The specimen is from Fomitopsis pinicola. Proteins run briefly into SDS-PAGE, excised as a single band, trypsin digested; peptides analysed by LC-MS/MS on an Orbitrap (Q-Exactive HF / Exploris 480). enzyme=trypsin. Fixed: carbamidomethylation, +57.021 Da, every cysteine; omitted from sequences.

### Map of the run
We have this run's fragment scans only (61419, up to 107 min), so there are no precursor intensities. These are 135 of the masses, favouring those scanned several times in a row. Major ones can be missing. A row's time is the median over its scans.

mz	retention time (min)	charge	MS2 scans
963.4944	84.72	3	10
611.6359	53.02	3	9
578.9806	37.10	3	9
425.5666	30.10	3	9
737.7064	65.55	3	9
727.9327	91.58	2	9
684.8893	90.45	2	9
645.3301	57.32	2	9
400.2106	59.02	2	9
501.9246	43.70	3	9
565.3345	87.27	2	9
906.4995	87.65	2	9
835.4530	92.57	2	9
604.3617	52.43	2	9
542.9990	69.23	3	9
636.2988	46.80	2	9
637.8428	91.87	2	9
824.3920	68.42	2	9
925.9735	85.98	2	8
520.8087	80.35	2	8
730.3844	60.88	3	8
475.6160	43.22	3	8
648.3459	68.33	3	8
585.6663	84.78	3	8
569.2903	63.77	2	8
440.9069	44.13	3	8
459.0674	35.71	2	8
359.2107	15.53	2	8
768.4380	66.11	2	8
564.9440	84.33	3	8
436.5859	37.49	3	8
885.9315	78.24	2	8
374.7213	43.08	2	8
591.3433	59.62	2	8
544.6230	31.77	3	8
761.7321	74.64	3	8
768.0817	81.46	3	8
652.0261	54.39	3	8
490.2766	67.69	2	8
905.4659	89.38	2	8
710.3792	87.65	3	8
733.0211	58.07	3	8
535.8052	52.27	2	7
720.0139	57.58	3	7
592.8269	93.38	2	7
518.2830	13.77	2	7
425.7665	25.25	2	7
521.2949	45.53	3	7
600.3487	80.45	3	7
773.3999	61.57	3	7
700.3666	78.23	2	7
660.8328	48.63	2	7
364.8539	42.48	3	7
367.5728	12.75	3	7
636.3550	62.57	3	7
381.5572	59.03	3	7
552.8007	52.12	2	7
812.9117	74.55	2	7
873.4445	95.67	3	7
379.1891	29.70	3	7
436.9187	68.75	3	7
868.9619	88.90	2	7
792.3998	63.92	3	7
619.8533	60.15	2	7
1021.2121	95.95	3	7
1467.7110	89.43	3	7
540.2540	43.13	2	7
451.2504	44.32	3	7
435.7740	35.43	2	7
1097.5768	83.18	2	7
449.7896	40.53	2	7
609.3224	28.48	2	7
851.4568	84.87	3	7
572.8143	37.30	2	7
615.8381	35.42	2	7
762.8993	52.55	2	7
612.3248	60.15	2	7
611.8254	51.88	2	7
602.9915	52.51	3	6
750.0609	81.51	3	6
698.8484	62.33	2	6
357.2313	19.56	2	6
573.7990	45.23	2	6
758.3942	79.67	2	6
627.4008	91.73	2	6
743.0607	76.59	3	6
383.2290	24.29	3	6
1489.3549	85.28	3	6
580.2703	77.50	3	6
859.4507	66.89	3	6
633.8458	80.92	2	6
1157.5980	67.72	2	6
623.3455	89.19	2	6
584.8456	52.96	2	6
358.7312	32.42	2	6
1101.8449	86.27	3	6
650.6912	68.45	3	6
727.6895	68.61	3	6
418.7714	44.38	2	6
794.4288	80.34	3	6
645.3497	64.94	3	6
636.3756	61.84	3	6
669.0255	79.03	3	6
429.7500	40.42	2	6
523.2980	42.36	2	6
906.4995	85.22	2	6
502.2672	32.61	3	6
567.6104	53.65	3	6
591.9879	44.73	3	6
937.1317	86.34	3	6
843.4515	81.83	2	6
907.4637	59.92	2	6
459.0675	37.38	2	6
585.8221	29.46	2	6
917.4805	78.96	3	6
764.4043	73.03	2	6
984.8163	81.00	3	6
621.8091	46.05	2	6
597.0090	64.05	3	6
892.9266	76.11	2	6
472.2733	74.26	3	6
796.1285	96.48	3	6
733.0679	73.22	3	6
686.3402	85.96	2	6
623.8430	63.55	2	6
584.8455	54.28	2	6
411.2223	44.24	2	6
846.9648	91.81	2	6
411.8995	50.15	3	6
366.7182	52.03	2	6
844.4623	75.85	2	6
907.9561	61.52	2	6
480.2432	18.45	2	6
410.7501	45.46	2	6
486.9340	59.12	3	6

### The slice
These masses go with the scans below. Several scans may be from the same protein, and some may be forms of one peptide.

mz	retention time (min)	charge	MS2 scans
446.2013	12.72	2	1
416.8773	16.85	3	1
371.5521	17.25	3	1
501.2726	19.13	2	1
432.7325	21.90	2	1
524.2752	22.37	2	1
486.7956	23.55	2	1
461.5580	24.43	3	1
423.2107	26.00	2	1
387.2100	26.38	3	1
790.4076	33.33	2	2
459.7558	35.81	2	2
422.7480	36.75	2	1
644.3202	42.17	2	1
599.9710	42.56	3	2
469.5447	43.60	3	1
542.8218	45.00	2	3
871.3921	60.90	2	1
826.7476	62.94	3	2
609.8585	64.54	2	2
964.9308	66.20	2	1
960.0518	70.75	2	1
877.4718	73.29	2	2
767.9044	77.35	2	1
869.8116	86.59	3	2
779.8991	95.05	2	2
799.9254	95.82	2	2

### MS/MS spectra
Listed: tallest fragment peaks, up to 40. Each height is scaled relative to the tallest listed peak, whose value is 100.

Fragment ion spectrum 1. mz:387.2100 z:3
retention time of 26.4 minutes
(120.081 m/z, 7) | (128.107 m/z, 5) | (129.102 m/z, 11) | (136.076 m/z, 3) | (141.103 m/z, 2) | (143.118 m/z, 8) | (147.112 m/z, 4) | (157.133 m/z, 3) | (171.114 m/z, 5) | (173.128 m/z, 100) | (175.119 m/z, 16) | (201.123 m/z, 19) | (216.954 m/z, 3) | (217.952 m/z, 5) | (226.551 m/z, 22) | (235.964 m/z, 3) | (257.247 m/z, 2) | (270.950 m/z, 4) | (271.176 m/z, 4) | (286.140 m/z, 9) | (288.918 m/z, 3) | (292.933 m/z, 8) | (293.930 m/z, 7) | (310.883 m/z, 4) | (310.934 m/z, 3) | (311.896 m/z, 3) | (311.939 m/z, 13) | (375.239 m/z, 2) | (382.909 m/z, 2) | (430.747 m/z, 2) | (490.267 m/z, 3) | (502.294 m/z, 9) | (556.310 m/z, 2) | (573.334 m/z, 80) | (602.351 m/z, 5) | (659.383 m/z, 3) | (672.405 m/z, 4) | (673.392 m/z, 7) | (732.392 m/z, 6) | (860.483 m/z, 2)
Fragment ions: 175.119 y1; 271.176 y2-NH3; 375.239 y3; 430.747 y7^2; 490.267 y4; 732.392 y6; 860.483 y7
ID: MPAKLEDSIR
Probability: 0.80
From: Uncharacterized protein (FOMPIDRAFT_97285, S8ECV4, Fomitopsis schrenkii), if the peptide is right

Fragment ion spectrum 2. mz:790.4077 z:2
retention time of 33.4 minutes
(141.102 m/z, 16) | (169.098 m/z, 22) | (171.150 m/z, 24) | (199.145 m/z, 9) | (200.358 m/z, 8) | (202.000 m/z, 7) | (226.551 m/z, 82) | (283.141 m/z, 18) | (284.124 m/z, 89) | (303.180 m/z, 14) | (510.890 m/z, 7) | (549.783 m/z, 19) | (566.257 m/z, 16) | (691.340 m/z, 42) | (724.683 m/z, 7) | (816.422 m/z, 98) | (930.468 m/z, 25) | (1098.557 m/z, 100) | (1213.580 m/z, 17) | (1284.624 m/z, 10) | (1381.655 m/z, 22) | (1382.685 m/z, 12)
Fragment ions: 141.102 int. PA-CO; 169.098 int. PA; 171.150 a2; 199.145 b2; 283.141 int. PAN; 284.124 int. PAD; 303.180 y2; 549.783 y10^2; 566.257 int. PADPAN; 691.340 y13^2; 816.422 y7; 930.468 y8; 1098.557 y10; 1213.580 y11; 1284.624 y12
ID: VVPADPANPTSVEQR
Probability: 0.99
From: Uncharacterized protein (FOMPIDRAFT_97285, S8ECV4, Fomitopsis schrenkii)

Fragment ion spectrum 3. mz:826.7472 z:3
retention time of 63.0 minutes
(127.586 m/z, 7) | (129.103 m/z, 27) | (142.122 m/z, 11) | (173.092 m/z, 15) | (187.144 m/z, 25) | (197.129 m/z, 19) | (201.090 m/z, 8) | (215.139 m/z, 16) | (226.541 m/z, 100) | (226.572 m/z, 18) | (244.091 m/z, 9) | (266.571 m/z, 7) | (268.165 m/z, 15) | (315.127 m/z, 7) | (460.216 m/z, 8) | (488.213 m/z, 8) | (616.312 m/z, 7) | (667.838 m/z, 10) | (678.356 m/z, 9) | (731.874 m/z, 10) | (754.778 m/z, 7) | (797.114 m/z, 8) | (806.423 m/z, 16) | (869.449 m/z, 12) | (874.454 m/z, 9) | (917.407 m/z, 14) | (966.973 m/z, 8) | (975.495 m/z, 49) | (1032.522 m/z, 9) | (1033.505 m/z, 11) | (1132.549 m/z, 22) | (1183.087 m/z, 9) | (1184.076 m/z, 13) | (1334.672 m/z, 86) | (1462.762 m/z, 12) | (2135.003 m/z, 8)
Fragment ions: 173.092 int. TA; 187.144 a2; 197.129 b2-H2O; 215.139 b2; 244.091 int. EN; 268.165 b3-H2O; 488.213 int. PDAGF; 616.312 int. PDAGFK; 667.838 y12^2; 678.356 y5; 806.423 y6; 869.449 y16^2; 966.973 y18-NH3^2; 975.495 y18^2; 1032.522 y19^2; 1132.549 y21^2; 1183.087 y22^2; 1334.672 y12; 1462.762 y13
ID: ITAENPDAGFKPSSGSLQELNFR
Probability: 0.90
From: Uncharacterized protein (FOMPIDRAFT_97285, S8ECV4, Fomitopsis schrenkii)

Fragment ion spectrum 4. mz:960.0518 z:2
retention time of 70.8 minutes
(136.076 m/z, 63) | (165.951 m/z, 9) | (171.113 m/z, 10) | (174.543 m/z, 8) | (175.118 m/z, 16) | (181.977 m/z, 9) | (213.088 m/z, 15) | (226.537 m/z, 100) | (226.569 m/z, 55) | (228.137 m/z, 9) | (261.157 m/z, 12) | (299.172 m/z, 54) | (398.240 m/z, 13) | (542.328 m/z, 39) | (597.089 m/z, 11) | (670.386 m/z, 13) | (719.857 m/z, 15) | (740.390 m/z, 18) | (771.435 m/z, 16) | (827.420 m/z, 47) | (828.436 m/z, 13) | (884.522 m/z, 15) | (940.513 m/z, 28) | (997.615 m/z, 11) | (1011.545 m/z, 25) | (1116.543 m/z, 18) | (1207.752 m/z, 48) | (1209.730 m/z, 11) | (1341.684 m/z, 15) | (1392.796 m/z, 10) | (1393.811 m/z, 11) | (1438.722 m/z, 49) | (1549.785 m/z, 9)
Fragment ions: 171.113 b2; 261.157 y2; 299.172 b3; 398.240 b4; 542.328 y5; 670.386 y7; 771.435 y8; 884.522 y9; 997.615 y10; 1207.752 y12
ID: AVQVEGQPIILTGAPALNK
Probability: 0.99
From: Uncharacterized protein (FOMPIDRAFT_97285, S8ECV4, Fomitopsis schrenkii)
Likely interfering peptide: TKEELESDAIYYPDSQAISYSTLTR [z=3] - 175.118 y1; 740.390 y6; 940.513 y8; 1011.545 y9; 1116.543 b10; 1438.722 y13

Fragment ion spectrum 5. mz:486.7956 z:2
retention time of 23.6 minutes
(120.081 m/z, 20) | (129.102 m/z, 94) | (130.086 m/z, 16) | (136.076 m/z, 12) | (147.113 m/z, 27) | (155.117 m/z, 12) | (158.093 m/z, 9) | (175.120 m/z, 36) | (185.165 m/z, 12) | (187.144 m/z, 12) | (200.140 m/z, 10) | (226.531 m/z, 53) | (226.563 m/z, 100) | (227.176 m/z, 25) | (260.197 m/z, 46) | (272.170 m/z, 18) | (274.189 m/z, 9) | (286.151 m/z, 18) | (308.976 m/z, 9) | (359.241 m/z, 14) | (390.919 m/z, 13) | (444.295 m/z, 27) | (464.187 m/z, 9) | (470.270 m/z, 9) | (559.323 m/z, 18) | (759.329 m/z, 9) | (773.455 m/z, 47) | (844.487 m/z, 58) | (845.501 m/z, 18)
Fragment ions: 158.093 y1-NH3; 175.120 y1; 200.140 b2; 274.189 y2; 444.295 y4; 559.323 y5; 773.455 y7; 844.487 y8
ID: KATIDGLVR
Probability: 0.95
From: Uncharacterized protein (FOMPIDRAFT_97285, S8ECV4, Fomitopsis schrenkii)

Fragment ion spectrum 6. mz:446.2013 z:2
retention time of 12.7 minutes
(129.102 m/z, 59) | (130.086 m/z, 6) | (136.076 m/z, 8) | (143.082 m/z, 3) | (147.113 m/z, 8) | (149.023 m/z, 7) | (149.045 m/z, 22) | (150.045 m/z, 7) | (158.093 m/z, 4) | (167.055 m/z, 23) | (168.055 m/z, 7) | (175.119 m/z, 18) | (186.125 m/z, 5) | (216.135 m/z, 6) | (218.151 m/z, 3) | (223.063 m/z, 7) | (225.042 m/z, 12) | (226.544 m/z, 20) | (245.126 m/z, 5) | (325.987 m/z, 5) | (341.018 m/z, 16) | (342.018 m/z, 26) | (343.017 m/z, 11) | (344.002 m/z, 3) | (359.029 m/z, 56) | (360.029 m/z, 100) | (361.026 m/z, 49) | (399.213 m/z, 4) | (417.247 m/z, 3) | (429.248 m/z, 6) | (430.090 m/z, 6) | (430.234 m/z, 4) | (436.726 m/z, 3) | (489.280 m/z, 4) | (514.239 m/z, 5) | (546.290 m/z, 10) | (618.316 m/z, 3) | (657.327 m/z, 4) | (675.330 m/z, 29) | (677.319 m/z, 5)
Fragment ions: 136.076 imm. Y; 158.093 y1-NH3; 175.119 y1; 245.126 y2-NH3; 399.213 y3; 514.239 y4
ID: [Acetyl]-TAYDHSR
Probability: 0.55
From: Uncharacterized protein (FOMPIDRAFT_97285, S8ECV4, Fomitopsis schrenkii), if the peptide is right

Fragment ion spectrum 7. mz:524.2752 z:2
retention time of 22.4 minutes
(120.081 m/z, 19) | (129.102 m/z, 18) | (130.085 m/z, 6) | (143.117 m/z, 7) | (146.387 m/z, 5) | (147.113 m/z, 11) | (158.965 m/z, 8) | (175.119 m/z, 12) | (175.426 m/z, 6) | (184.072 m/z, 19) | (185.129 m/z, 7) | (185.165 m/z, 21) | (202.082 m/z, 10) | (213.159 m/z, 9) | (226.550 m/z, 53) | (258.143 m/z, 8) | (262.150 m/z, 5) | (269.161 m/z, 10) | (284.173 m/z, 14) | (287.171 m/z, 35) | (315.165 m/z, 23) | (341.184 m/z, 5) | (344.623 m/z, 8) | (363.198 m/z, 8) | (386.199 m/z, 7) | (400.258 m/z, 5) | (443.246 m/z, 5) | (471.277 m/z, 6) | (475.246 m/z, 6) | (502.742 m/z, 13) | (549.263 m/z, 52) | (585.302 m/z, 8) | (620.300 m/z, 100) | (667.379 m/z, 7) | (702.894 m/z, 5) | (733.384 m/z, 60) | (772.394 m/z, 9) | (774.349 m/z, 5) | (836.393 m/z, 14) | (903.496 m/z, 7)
Fragment ions: 175.119 y1; 184.072 b3-H2O; 185.129 int. IA; 202.082 b3; 258.143 int. SGL; 262.150 y2; 287.171 a4; 315.165 b4; 363.198 y3; 443.246 y9-H2O^2; 549.263 y5; 620.300 y6; 733.384 y7; 903.496 y9
ID: GSGLIAGETSR
Probability: 0.99
From: Uncharacterized protein (FOMPIDRAFT_97285, S8ECV4, Fomitopsis schrenkii)

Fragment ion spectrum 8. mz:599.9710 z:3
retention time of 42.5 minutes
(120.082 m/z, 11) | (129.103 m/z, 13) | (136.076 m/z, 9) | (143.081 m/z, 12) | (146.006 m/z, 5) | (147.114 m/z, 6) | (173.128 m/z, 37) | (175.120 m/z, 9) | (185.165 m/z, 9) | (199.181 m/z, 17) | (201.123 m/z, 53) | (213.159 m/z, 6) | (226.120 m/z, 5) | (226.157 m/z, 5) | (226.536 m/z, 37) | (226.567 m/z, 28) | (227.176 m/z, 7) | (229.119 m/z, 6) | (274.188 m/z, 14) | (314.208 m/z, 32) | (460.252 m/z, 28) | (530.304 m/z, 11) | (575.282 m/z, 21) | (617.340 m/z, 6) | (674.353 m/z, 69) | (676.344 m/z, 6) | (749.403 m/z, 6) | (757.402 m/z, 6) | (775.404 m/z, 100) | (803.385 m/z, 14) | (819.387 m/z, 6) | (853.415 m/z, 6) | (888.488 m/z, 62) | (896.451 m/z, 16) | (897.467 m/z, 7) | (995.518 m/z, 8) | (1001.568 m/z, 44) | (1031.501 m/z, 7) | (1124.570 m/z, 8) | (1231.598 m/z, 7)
Fragment ions: 143.081 b2; 175.120 y1; 226.120 b3-H2O; 274.188 y2; 460.252 y4; 575.282 y5; 674.353 y6; 749.403 b8-H2O; 803.385 y7; 896.451 b9; 995.518 b10; 1031.501 y9; 1124.570 b11; 1231.598 y11
ID: AATSVHTVEVEVDGEVR
Probability: 0.99
From: Uncharacterized protein (FOMPIDRAFT_97285, S8ECV4, Fomitopsis schrenkii)

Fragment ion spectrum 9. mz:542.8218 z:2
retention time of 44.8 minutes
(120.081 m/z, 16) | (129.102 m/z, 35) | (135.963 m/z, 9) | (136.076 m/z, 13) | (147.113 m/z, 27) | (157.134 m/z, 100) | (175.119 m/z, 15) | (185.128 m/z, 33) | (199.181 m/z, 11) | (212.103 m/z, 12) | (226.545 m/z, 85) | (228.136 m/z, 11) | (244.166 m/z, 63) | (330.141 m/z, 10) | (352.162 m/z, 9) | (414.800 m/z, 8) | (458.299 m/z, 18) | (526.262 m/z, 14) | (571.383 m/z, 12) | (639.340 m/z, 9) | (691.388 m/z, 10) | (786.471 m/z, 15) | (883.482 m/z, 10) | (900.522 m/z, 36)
Fragment ions: 129.102 y1-H2O; 147.113 y1; 157.134 a2; 185.128 b2; 228.136 int. LN; 244.166 y2; 330.141 int. NSQ; 458.299 y4; 571.383 y5; 786.471 y7; 883.482 y8-NH3; 900.522 y8
ID: ALNSQLTLPK
Probability: 0.99
From: Uncharacterized protein (FOMPIDRAFT_97285, S8ECV4, Fomitopsis schrenkii)

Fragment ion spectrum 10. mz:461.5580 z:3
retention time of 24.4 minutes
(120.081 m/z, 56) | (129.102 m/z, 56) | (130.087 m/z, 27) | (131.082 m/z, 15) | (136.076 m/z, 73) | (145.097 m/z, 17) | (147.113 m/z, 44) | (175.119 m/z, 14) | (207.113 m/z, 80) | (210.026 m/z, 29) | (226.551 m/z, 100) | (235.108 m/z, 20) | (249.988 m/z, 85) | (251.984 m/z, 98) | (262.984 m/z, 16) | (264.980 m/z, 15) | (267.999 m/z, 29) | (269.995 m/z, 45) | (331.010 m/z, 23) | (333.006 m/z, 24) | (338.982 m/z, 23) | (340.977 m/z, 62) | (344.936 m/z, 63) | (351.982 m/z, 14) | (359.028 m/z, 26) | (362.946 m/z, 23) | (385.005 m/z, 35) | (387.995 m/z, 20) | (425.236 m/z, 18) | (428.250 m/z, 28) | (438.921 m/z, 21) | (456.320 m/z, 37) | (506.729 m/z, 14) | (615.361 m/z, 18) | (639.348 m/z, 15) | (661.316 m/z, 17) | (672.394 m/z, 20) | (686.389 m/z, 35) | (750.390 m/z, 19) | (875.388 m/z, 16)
Fragment ions: 129.102 y1-H2O; 130.087 y1-NH3; 131.082 a2; 136.076 imm. Y; 147.113 y1; 506.729 y8^2; 875.388 y7
ID: ASVLHSYYGEEK
Probability: 0.90
From: Uncharacterized protein (FOMPIDRAFT_97285, S8ECV4, Fomitopsis schrenkii)

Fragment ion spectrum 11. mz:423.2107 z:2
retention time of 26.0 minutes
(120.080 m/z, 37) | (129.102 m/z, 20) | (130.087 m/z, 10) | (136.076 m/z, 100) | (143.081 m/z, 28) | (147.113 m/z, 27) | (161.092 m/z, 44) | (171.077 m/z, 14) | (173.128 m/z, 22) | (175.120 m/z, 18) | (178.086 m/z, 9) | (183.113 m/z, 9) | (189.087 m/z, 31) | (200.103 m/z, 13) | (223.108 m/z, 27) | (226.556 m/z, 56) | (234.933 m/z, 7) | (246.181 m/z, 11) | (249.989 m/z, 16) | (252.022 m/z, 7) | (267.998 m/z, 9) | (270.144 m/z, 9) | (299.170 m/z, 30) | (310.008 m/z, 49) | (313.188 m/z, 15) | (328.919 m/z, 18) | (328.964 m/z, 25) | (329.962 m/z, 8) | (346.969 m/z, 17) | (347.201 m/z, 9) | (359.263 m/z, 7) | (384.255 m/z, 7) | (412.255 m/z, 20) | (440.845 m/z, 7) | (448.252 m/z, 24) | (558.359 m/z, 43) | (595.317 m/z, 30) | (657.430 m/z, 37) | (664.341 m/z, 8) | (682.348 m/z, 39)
Fragment ions: 120.080 imm. F; 136.076 imm. Y; 175.120 y1; 223.108 a2; 347.201 y3; 448.252 y4; 595.317 y5; 664.341 y6-H2O; 682.348 y6
ID: YSFTATR
Probability: 0.98
From: Uncharacterized protein (FOMPIDRAFT_97285, S8ECV4, Fomitopsis schrenkii)

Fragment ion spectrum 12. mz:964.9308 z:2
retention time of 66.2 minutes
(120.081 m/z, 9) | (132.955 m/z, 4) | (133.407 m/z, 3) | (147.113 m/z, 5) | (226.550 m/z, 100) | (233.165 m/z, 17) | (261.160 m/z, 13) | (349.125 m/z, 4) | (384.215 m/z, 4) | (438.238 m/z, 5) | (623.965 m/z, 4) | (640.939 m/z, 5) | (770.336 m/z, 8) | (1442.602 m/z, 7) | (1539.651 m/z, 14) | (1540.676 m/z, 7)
Fragment ions: 120.081 imm. F; 147.113 y1; 233.165 a2; 261.160 b2; 438.238 y3; 770.336 y13^2; 1442.602 y12; 1539.651 y13
ID: IFEPADDTTEDAWYQK
Probability: 0.90
From: Uncharacterized protein (FOMPIDRAFT_97285, S8ECV4, Fomitopsis schrenkii)

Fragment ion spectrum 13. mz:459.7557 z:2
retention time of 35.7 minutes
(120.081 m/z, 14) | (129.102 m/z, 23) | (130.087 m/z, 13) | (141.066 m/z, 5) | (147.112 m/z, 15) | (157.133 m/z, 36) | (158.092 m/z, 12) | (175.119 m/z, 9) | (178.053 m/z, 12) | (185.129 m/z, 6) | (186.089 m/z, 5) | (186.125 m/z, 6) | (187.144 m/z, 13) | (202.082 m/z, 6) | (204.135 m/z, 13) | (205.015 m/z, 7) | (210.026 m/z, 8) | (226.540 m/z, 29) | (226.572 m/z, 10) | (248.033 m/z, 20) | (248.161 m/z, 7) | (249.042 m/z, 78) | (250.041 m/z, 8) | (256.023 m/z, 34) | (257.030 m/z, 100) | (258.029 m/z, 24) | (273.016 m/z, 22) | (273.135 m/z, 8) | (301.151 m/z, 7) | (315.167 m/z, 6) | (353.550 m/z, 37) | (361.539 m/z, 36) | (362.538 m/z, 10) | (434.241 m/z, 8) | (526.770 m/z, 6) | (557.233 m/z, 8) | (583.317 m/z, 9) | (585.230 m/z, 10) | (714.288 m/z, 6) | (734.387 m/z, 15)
Fragment ions: 129.102 y1-H2O; 130.087 y1-NH3; 147.112 y1; 157.133 a2; 185.129 b2; 248.161 y2; 434.241 y3; 734.387 y6
ID: ALSNVWTK
Probability: 0.90
From: Uncharacterized protein (FOMPIDRAFT_97285, S8ECV4, Fomitopsis schrenkii)

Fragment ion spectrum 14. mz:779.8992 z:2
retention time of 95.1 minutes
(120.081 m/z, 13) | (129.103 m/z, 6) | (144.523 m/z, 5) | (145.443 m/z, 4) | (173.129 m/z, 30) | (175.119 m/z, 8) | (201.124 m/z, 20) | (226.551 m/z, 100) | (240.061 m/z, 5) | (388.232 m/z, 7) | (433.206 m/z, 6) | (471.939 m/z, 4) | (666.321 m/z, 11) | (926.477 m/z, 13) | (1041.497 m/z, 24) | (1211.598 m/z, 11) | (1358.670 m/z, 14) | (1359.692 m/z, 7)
Fragment ions: 120.081 imm. F; 173.129 a2; 175.119 y1; 201.124 b2; 388.232 y3; 433.206 int. FGID; 666.321 y5; 926.477 y7; 1041.497 y8; 1211.598 y10; 1358.670 y11
ID: TVFGIDFIYDNVR
Probability: 0.99
From: Uncharacterized protein (FOMPIDRAFT_97285, S8ECV4, Fomitopsis schrenkii)

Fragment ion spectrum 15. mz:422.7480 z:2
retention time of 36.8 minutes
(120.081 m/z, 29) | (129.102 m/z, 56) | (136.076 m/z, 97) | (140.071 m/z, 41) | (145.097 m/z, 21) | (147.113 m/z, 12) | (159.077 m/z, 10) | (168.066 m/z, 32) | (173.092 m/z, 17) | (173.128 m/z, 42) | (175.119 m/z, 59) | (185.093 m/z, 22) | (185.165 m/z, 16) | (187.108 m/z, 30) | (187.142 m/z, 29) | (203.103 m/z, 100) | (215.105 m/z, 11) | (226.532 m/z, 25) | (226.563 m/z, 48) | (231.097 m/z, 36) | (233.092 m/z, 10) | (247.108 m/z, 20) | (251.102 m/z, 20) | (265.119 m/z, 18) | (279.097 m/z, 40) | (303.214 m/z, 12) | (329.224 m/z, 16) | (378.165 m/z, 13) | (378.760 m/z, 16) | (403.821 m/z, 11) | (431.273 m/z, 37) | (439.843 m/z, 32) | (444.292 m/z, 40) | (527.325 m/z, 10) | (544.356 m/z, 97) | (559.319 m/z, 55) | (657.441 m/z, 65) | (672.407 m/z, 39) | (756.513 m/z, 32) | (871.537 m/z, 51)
Against scan 5, this peptide measures about 128.10 Da lighter. The peaks in common include scan 5's y1, y4 and y5.
Fragment ions: 145.097 a2; 173.092 b2; 175.119 y1; 444.292 y4; 559.319 y5; 672.407 y6
ID: ATIDGLVR
Probability: 0.80
From: Uncharacterized protein (FOMPIDRAFT_97285, S8ECV4, Fomitopsis schrenkii), if the peptide is right
Likely interfering peptide: TEYDVILQKR [z=3] - 231.097 b2; 303.214 y2; 431.273 y3; 544.356 y4; 657.441 y5; 756.513 y6; 871.537 y7

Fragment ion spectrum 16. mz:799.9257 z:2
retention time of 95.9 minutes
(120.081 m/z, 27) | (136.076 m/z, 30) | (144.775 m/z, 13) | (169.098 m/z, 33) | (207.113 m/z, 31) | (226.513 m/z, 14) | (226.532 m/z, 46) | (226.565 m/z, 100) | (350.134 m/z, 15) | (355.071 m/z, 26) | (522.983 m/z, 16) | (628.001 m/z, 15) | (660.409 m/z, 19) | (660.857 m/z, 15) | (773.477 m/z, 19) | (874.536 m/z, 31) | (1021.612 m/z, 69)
Fragment ions: 120.081 imm. F; 136.076 imm. Y; 207.113 a2; 350.134 b3; 660.409 y6; 773.477 y7; 874.536 y8; 1021.612 y9
ID: AYDDIFTITLVTAR
Probability: 0.90
From: Uncharacterized protein (FOMPIDRAFT_97285, S8ECV4, Fomitopsis schrenkii)

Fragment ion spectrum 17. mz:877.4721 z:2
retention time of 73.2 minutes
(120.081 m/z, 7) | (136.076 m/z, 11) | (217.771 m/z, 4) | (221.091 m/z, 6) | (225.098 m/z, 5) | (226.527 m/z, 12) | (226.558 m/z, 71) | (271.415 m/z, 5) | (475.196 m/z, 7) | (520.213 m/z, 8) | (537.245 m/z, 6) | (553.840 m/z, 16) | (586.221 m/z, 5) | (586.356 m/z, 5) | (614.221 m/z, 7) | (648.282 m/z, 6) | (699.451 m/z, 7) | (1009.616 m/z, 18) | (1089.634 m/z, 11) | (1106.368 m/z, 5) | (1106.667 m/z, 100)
Fragment ions: 136.076 imm. Y; 221.091 b2; 520.213 b5; 553.840 y10^2; 586.356 y5; 648.282 b6; 699.451 y6; 1009.616 y9; 1089.634 y10-NH3; 1106.667 y10
ID: YGANNQPPNVLNLALR
Probability: 0.90
From: Uncharacterized protein (FOMPIDRAFT_97285, S8ECV4, Fomitopsis schrenkii)

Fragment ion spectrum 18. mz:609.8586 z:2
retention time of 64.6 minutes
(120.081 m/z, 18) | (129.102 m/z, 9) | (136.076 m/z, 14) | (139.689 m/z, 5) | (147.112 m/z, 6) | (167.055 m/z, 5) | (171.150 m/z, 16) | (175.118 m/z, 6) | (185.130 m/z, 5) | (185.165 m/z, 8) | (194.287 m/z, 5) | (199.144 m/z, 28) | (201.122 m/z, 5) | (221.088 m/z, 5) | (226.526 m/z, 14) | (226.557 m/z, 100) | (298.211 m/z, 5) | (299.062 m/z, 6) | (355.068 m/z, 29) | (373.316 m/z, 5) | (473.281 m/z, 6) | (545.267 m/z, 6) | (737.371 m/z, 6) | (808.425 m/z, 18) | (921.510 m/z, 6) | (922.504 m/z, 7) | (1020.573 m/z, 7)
Fragment ions: 120.081 imm. F; 129.102 y1-H2O; 147.112 y1; 171.150 a2; 199.144 b2; 298.211 b3; 737.371 y6; 808.425 y7; 921.510 y8; 1020.573 y9
ID: VVVIANDITFK
Probability: 0.99
From: Uncharacterized protein (FOMPIDRAFT_97285, S8ECV4, Fomitopsis schrenkii)

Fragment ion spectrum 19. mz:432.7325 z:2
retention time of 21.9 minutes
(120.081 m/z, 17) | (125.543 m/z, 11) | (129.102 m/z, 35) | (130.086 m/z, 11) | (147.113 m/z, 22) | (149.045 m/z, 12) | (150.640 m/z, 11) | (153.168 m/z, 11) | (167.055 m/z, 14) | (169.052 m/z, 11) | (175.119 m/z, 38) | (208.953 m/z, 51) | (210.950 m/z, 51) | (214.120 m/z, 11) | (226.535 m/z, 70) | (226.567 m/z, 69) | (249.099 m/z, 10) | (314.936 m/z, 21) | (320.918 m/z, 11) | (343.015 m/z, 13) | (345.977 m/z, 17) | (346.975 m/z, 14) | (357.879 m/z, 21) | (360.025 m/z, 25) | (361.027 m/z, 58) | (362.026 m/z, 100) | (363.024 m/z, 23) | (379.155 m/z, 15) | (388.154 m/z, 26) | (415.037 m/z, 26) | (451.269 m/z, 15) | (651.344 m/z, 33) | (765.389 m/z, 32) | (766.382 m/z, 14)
Fragment ions: 175.119 y1; 214.120 b2; 451.269 y3; 651.344 y5; 765.389 y6
ID: VNAEYIR
Probability: 0.90
From: Uncharacterized protein (FOMPIDRAFT_97285, S8ECV4, Fomitopsis schrenkii)

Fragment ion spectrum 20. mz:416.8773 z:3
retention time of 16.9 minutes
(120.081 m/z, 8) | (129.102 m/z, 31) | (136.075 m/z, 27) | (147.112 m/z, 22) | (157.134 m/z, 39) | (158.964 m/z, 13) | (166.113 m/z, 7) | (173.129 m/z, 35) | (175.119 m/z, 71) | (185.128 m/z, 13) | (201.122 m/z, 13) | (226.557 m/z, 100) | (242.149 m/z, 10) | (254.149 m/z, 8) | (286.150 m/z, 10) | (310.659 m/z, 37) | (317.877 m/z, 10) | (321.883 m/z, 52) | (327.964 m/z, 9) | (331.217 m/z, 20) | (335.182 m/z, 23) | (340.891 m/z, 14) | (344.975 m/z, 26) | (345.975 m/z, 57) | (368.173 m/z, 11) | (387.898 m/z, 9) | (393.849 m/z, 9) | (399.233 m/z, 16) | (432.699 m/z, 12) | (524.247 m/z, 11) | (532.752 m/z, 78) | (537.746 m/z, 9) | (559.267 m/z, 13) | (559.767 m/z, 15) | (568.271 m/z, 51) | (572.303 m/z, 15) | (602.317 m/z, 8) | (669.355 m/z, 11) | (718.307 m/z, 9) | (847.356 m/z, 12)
Fragment ions: 157.134 a2; 166.113 y2^2; 173.129 int. SL-CO; 175.119 y1; 185.128 b2; 201.122 int. SL; 254.149 b3-H2O; 310.659 y5^2; 331.217 y2; 368.173 y6^2; 432.699 y7^2; 524.247 y9-NH3^2; 532.752 y9^2; 559.267 y10-H2O^2; 559.767 y10-H2O^2 isotope; 568.271 y10^2; 718.307 y6-NH3; 847.356 y7-NH3
ID: LASLEDSSDRR
Probability: 0.99
From: Uncharacterized protein (FOMPIDRAFT_97285, S8ECV4, Fomitopsis schrenkii)

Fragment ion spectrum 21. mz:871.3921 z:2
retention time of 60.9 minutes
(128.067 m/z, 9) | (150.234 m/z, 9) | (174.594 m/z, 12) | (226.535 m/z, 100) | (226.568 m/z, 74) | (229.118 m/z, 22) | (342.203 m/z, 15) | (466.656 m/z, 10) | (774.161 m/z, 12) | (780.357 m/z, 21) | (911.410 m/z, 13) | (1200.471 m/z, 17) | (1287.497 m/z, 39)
Fragment ions: 229.118 b2; 342.203 b3; 780.357 y6; 911.410 y7; 1200.471 y9; 1287.497 y10
ID: EVLISCEMPSYEER
Probability: 0.90
From: Uncharacterized protein (FOMPIDRAFT_97285, S8ECV4, Fomitopsis schrenkii)

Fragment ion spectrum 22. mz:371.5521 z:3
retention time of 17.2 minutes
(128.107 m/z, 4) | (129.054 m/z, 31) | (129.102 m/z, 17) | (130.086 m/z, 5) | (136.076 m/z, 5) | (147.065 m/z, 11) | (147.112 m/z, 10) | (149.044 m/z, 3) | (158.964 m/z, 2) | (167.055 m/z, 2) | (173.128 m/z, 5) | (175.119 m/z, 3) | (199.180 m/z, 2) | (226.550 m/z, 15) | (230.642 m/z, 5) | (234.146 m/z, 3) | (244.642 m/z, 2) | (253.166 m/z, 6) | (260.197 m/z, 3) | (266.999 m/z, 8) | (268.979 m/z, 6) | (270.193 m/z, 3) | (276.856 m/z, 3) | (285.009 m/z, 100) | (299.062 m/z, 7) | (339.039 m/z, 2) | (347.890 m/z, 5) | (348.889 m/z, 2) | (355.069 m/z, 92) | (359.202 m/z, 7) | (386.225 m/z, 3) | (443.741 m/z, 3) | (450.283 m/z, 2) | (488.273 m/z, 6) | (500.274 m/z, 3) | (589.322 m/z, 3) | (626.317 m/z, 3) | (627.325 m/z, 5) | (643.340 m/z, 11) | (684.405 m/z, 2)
Fragment ions: 175.119 y1; 199.180 a2; 359.202 y3; 386.225 y7^2; 443.741 y8^2; 500.274 y9^2; 626.317 y6-NH3; 643.340 y6
ID: ILDKGQVPSR
Probability: 0.90
From: Uncharacterized protein (FOMPIDRAFT_97285, S8ECV4, Fomitopsis schrenkii)

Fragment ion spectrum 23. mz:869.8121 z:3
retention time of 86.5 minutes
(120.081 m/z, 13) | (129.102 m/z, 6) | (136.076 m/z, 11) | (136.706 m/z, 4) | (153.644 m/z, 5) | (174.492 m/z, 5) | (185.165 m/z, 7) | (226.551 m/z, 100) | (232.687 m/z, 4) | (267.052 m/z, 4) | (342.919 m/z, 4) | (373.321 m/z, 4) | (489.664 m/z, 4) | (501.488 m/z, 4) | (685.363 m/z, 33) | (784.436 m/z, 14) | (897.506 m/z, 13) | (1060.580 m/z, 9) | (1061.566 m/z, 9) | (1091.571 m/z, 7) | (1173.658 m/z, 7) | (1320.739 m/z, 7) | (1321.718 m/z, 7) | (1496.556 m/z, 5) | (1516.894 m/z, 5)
Fragment ions: 120.081 imm. F; 136.076 imm. Y; 185.165 a2; 685.363 y6; 784.436 y7; 897.506 y8; 1060.580 y9; 1091.571 b10; 1173.658 y10; 1320.739 y11
ID: IVDGLSSYKQPVFIYIVPNGELR
Probability: 0.90
From: Uncharacterized protein (FOMPIDRAFT_97285, S8ECV4, Fomitopsis schrenkii)

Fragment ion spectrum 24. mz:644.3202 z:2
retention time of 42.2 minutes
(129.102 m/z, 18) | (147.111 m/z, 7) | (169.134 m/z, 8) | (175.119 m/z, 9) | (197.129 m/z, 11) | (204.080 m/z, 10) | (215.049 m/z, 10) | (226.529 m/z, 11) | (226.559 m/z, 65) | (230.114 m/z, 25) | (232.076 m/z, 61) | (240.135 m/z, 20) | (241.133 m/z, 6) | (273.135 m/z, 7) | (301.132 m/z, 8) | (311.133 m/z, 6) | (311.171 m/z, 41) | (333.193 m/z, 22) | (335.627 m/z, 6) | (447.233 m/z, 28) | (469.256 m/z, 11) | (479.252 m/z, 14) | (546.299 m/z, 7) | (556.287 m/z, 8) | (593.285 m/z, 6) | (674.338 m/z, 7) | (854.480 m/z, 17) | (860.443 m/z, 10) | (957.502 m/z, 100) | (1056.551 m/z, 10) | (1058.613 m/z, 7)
Fragment ions: 175.119 y1; 204.080 a2; 232.076 b2; 479.252 y9^2; 674.338 y6; 860.443 y8; 957.502 y9; 1056.551 y10
ID: ACVPSVEEGLAR
Probability: 0.90
From: Uncharacterized protein (FOMPIDRAFT_97285, S8ECV4, Fomitopsis schrenkii)

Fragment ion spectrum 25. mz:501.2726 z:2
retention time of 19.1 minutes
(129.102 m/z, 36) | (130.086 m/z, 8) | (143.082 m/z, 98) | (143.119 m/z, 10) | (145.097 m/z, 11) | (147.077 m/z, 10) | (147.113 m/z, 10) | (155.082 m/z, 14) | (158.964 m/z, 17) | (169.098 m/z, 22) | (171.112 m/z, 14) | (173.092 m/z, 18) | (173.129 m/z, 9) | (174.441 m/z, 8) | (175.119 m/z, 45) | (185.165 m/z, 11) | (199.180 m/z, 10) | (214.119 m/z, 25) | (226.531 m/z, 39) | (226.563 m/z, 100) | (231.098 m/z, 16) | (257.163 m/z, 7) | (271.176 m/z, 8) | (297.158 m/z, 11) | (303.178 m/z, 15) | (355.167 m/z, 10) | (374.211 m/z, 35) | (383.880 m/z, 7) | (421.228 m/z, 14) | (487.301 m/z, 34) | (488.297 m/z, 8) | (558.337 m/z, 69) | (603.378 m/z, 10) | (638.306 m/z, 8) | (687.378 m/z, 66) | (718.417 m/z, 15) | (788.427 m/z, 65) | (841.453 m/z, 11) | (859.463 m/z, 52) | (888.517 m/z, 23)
Fragment ions: 143.082 b2; 145.097 int. AT-CO; 155.082 int. AT-H2O; 173.092 int. AT; 175.119 y1; 214.119 b3; 231.098 int. TE; 297.158 b4-H2O; 303.178 y2; 374.211 y3; 421.228 y8-H2O^2; 487.301 y4; 558.337 y5; 687.378 y6; 788.427 y7; 841.453 y8-H2O; 859.463 y8
ID: AAATEALAQR
Probability: 0.99
From: Uncharacterized protein (FOMPIDRAFT_97285, S8ECV4, Fomitopsis schrenkii)

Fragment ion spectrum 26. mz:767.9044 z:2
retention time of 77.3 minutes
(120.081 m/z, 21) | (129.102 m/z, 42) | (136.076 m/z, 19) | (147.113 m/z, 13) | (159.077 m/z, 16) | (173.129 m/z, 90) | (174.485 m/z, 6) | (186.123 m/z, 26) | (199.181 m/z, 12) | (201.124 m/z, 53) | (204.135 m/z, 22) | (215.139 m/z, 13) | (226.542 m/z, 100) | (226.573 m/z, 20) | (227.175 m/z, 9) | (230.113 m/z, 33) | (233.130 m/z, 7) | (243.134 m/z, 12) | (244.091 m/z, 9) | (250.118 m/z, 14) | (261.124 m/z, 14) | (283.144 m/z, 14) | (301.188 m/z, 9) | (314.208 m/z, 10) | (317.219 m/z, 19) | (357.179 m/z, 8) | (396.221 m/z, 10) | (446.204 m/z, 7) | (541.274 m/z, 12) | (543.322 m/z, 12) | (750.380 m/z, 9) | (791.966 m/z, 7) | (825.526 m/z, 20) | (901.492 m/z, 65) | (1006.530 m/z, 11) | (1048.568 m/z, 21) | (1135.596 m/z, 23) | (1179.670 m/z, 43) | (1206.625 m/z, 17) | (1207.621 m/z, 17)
Fragment ions: 120.081 imm. F; 159.077 b2; 230.113 b3; 446.204 int. SFPN; 543.322 y5; 901.492 y8; 1048.568 y9; 1135.596 y10; 1206.625 y11; 1207.621 y11 isotope
ID: TGAVASFPNFPALSR
Probability: 0.99
From: Uncharacterized protein (FOMPIDRAFT_97285, S8ECV4, Fomitopsis schrenkii)

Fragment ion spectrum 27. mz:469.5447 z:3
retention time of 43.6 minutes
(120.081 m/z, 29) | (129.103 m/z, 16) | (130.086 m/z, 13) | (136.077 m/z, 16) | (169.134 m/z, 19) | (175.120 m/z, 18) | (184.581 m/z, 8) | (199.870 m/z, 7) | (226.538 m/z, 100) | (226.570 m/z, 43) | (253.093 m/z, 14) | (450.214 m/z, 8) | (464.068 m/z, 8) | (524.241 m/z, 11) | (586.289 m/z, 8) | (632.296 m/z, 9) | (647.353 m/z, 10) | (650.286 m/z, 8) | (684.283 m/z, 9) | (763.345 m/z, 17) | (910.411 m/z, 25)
Fragment ions: 120.081 imm. F; 175.120 y1; 524.241 y8^2; 632.296 y5; 763.345 y6; 910.411 y7
ID: LMDHFMEDNVR
Probability: 0.99
From: Uncharacterized protein (FOMPIDRAFT_97285, S8ECV4, Fomitopsis schrenkii)

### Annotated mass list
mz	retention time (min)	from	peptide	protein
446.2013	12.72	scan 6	[Acetyl]-TAYDHSR (uncertain)	Uncharacterized protein (S8ECV4), if the peptide is right
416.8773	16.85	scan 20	LASLEDSSDRR	Uncharacterized protein (S8ECV4)
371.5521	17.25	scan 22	ILDKGQVPSR	Uncharacterized protein (S8ECV4)
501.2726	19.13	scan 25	AAATEALAQR	Uncharacterized protein (S8ECV4)
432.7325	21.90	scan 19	VNAEYIR	Uncharacterized protein (S8ECV4)
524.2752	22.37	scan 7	GSGLIAGETSR	Uncharacterized protein (S8ECV4)
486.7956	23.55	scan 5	KATIDGLVR	Uncharacterized protein (S8ECV4)
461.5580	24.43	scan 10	ASVLHSYYGEEK	Uncharacterized protein (S8ECV4)
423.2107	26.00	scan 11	YSFTATR	Uncharacterized protein (S8ECV4)
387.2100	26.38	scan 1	MPAKLEDSIR (uncertain)	Uncharacterized protein (S8ECV4), if the peptide is right
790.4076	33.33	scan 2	VVPADPANPTSVEQR	Uncharacterized protein (S8ECV4)
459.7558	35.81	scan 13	ALSNVWTK	Uncharacterized protein (S8ECV4)
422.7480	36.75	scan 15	ATIDGLVR (uncertain)	Uncharacterized protein (S8ECV4), if the peptide is right
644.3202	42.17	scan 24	ACVPSVEEGLAR	Uncharacterized protein (S8ECV4)
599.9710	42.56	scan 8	AATSVHTVEVEVDGEVR	Uncharacterized protein (S8ECV4)
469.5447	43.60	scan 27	LMDHFMEDNVR	Uncharacterized protein (S8ECV4)
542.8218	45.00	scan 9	ALNSQLTLPK	Uncharacterized protein (S8ECV4)
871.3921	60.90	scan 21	EVLISCEMPSYEER	Uncharacterized protein (S8ECV4)
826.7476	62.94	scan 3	ITAENPDAGFKPSSGSLQELNFR	Uncharacterized protein (S8ECV4)
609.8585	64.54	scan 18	VVVIANDITFK	Uncharacterized protein (S8ECV4)
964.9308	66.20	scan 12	IFEPADDTTEDAWYQK	Uncharacterized protein (S8ECV4)
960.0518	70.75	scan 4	AVQVEGQPIILTGAPALNK	Uncharacterized protein (S8ECV4)
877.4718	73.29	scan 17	YGANNQPPNVLNLALR	Uncharacterized protein (S8ECV4)
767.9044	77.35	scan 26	TGAVASFPNFPALSR	Uncharacterized protein (S8ECV4)
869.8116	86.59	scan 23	IVDGLSSYKQPVFIYIVPNGELR	Uncharacterized protein (S8ECV4)
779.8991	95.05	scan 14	TVFGIDFIYDNVR	Uncharacterized protein (S8ECV4)
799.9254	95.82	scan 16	AYDDIFTITLVTAR	Uncharacterized protein (S8ECV4)

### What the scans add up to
- Scans 2, 3, 4, 5, 7, 8, 9, 10, 11, 12, 13, 14, 16, 17, 18, 19, 20, 21, 22, 23, 24, 25, 26 and 27: 24 peptides of Uncharacterized protein (FOMPIDRAFT_97285, S8ECV4, Fomitopsis schrenkii). These scans cover residues 85-91, 207-218, 436-458, 580-589, 594-613, 863-873, 1004-1017, 1027-1038, 1157-1171, 1192-1223, 1502-1509, 1512-1521, 1569-1579, 1657-1673, 1693-1717, 1732-1750, 1889-1903, 1960-1982, 2055-2064, 2143-2153 and 2189-2197 of its 2233 residues. Scans 1, 6 and 15 may belong here too.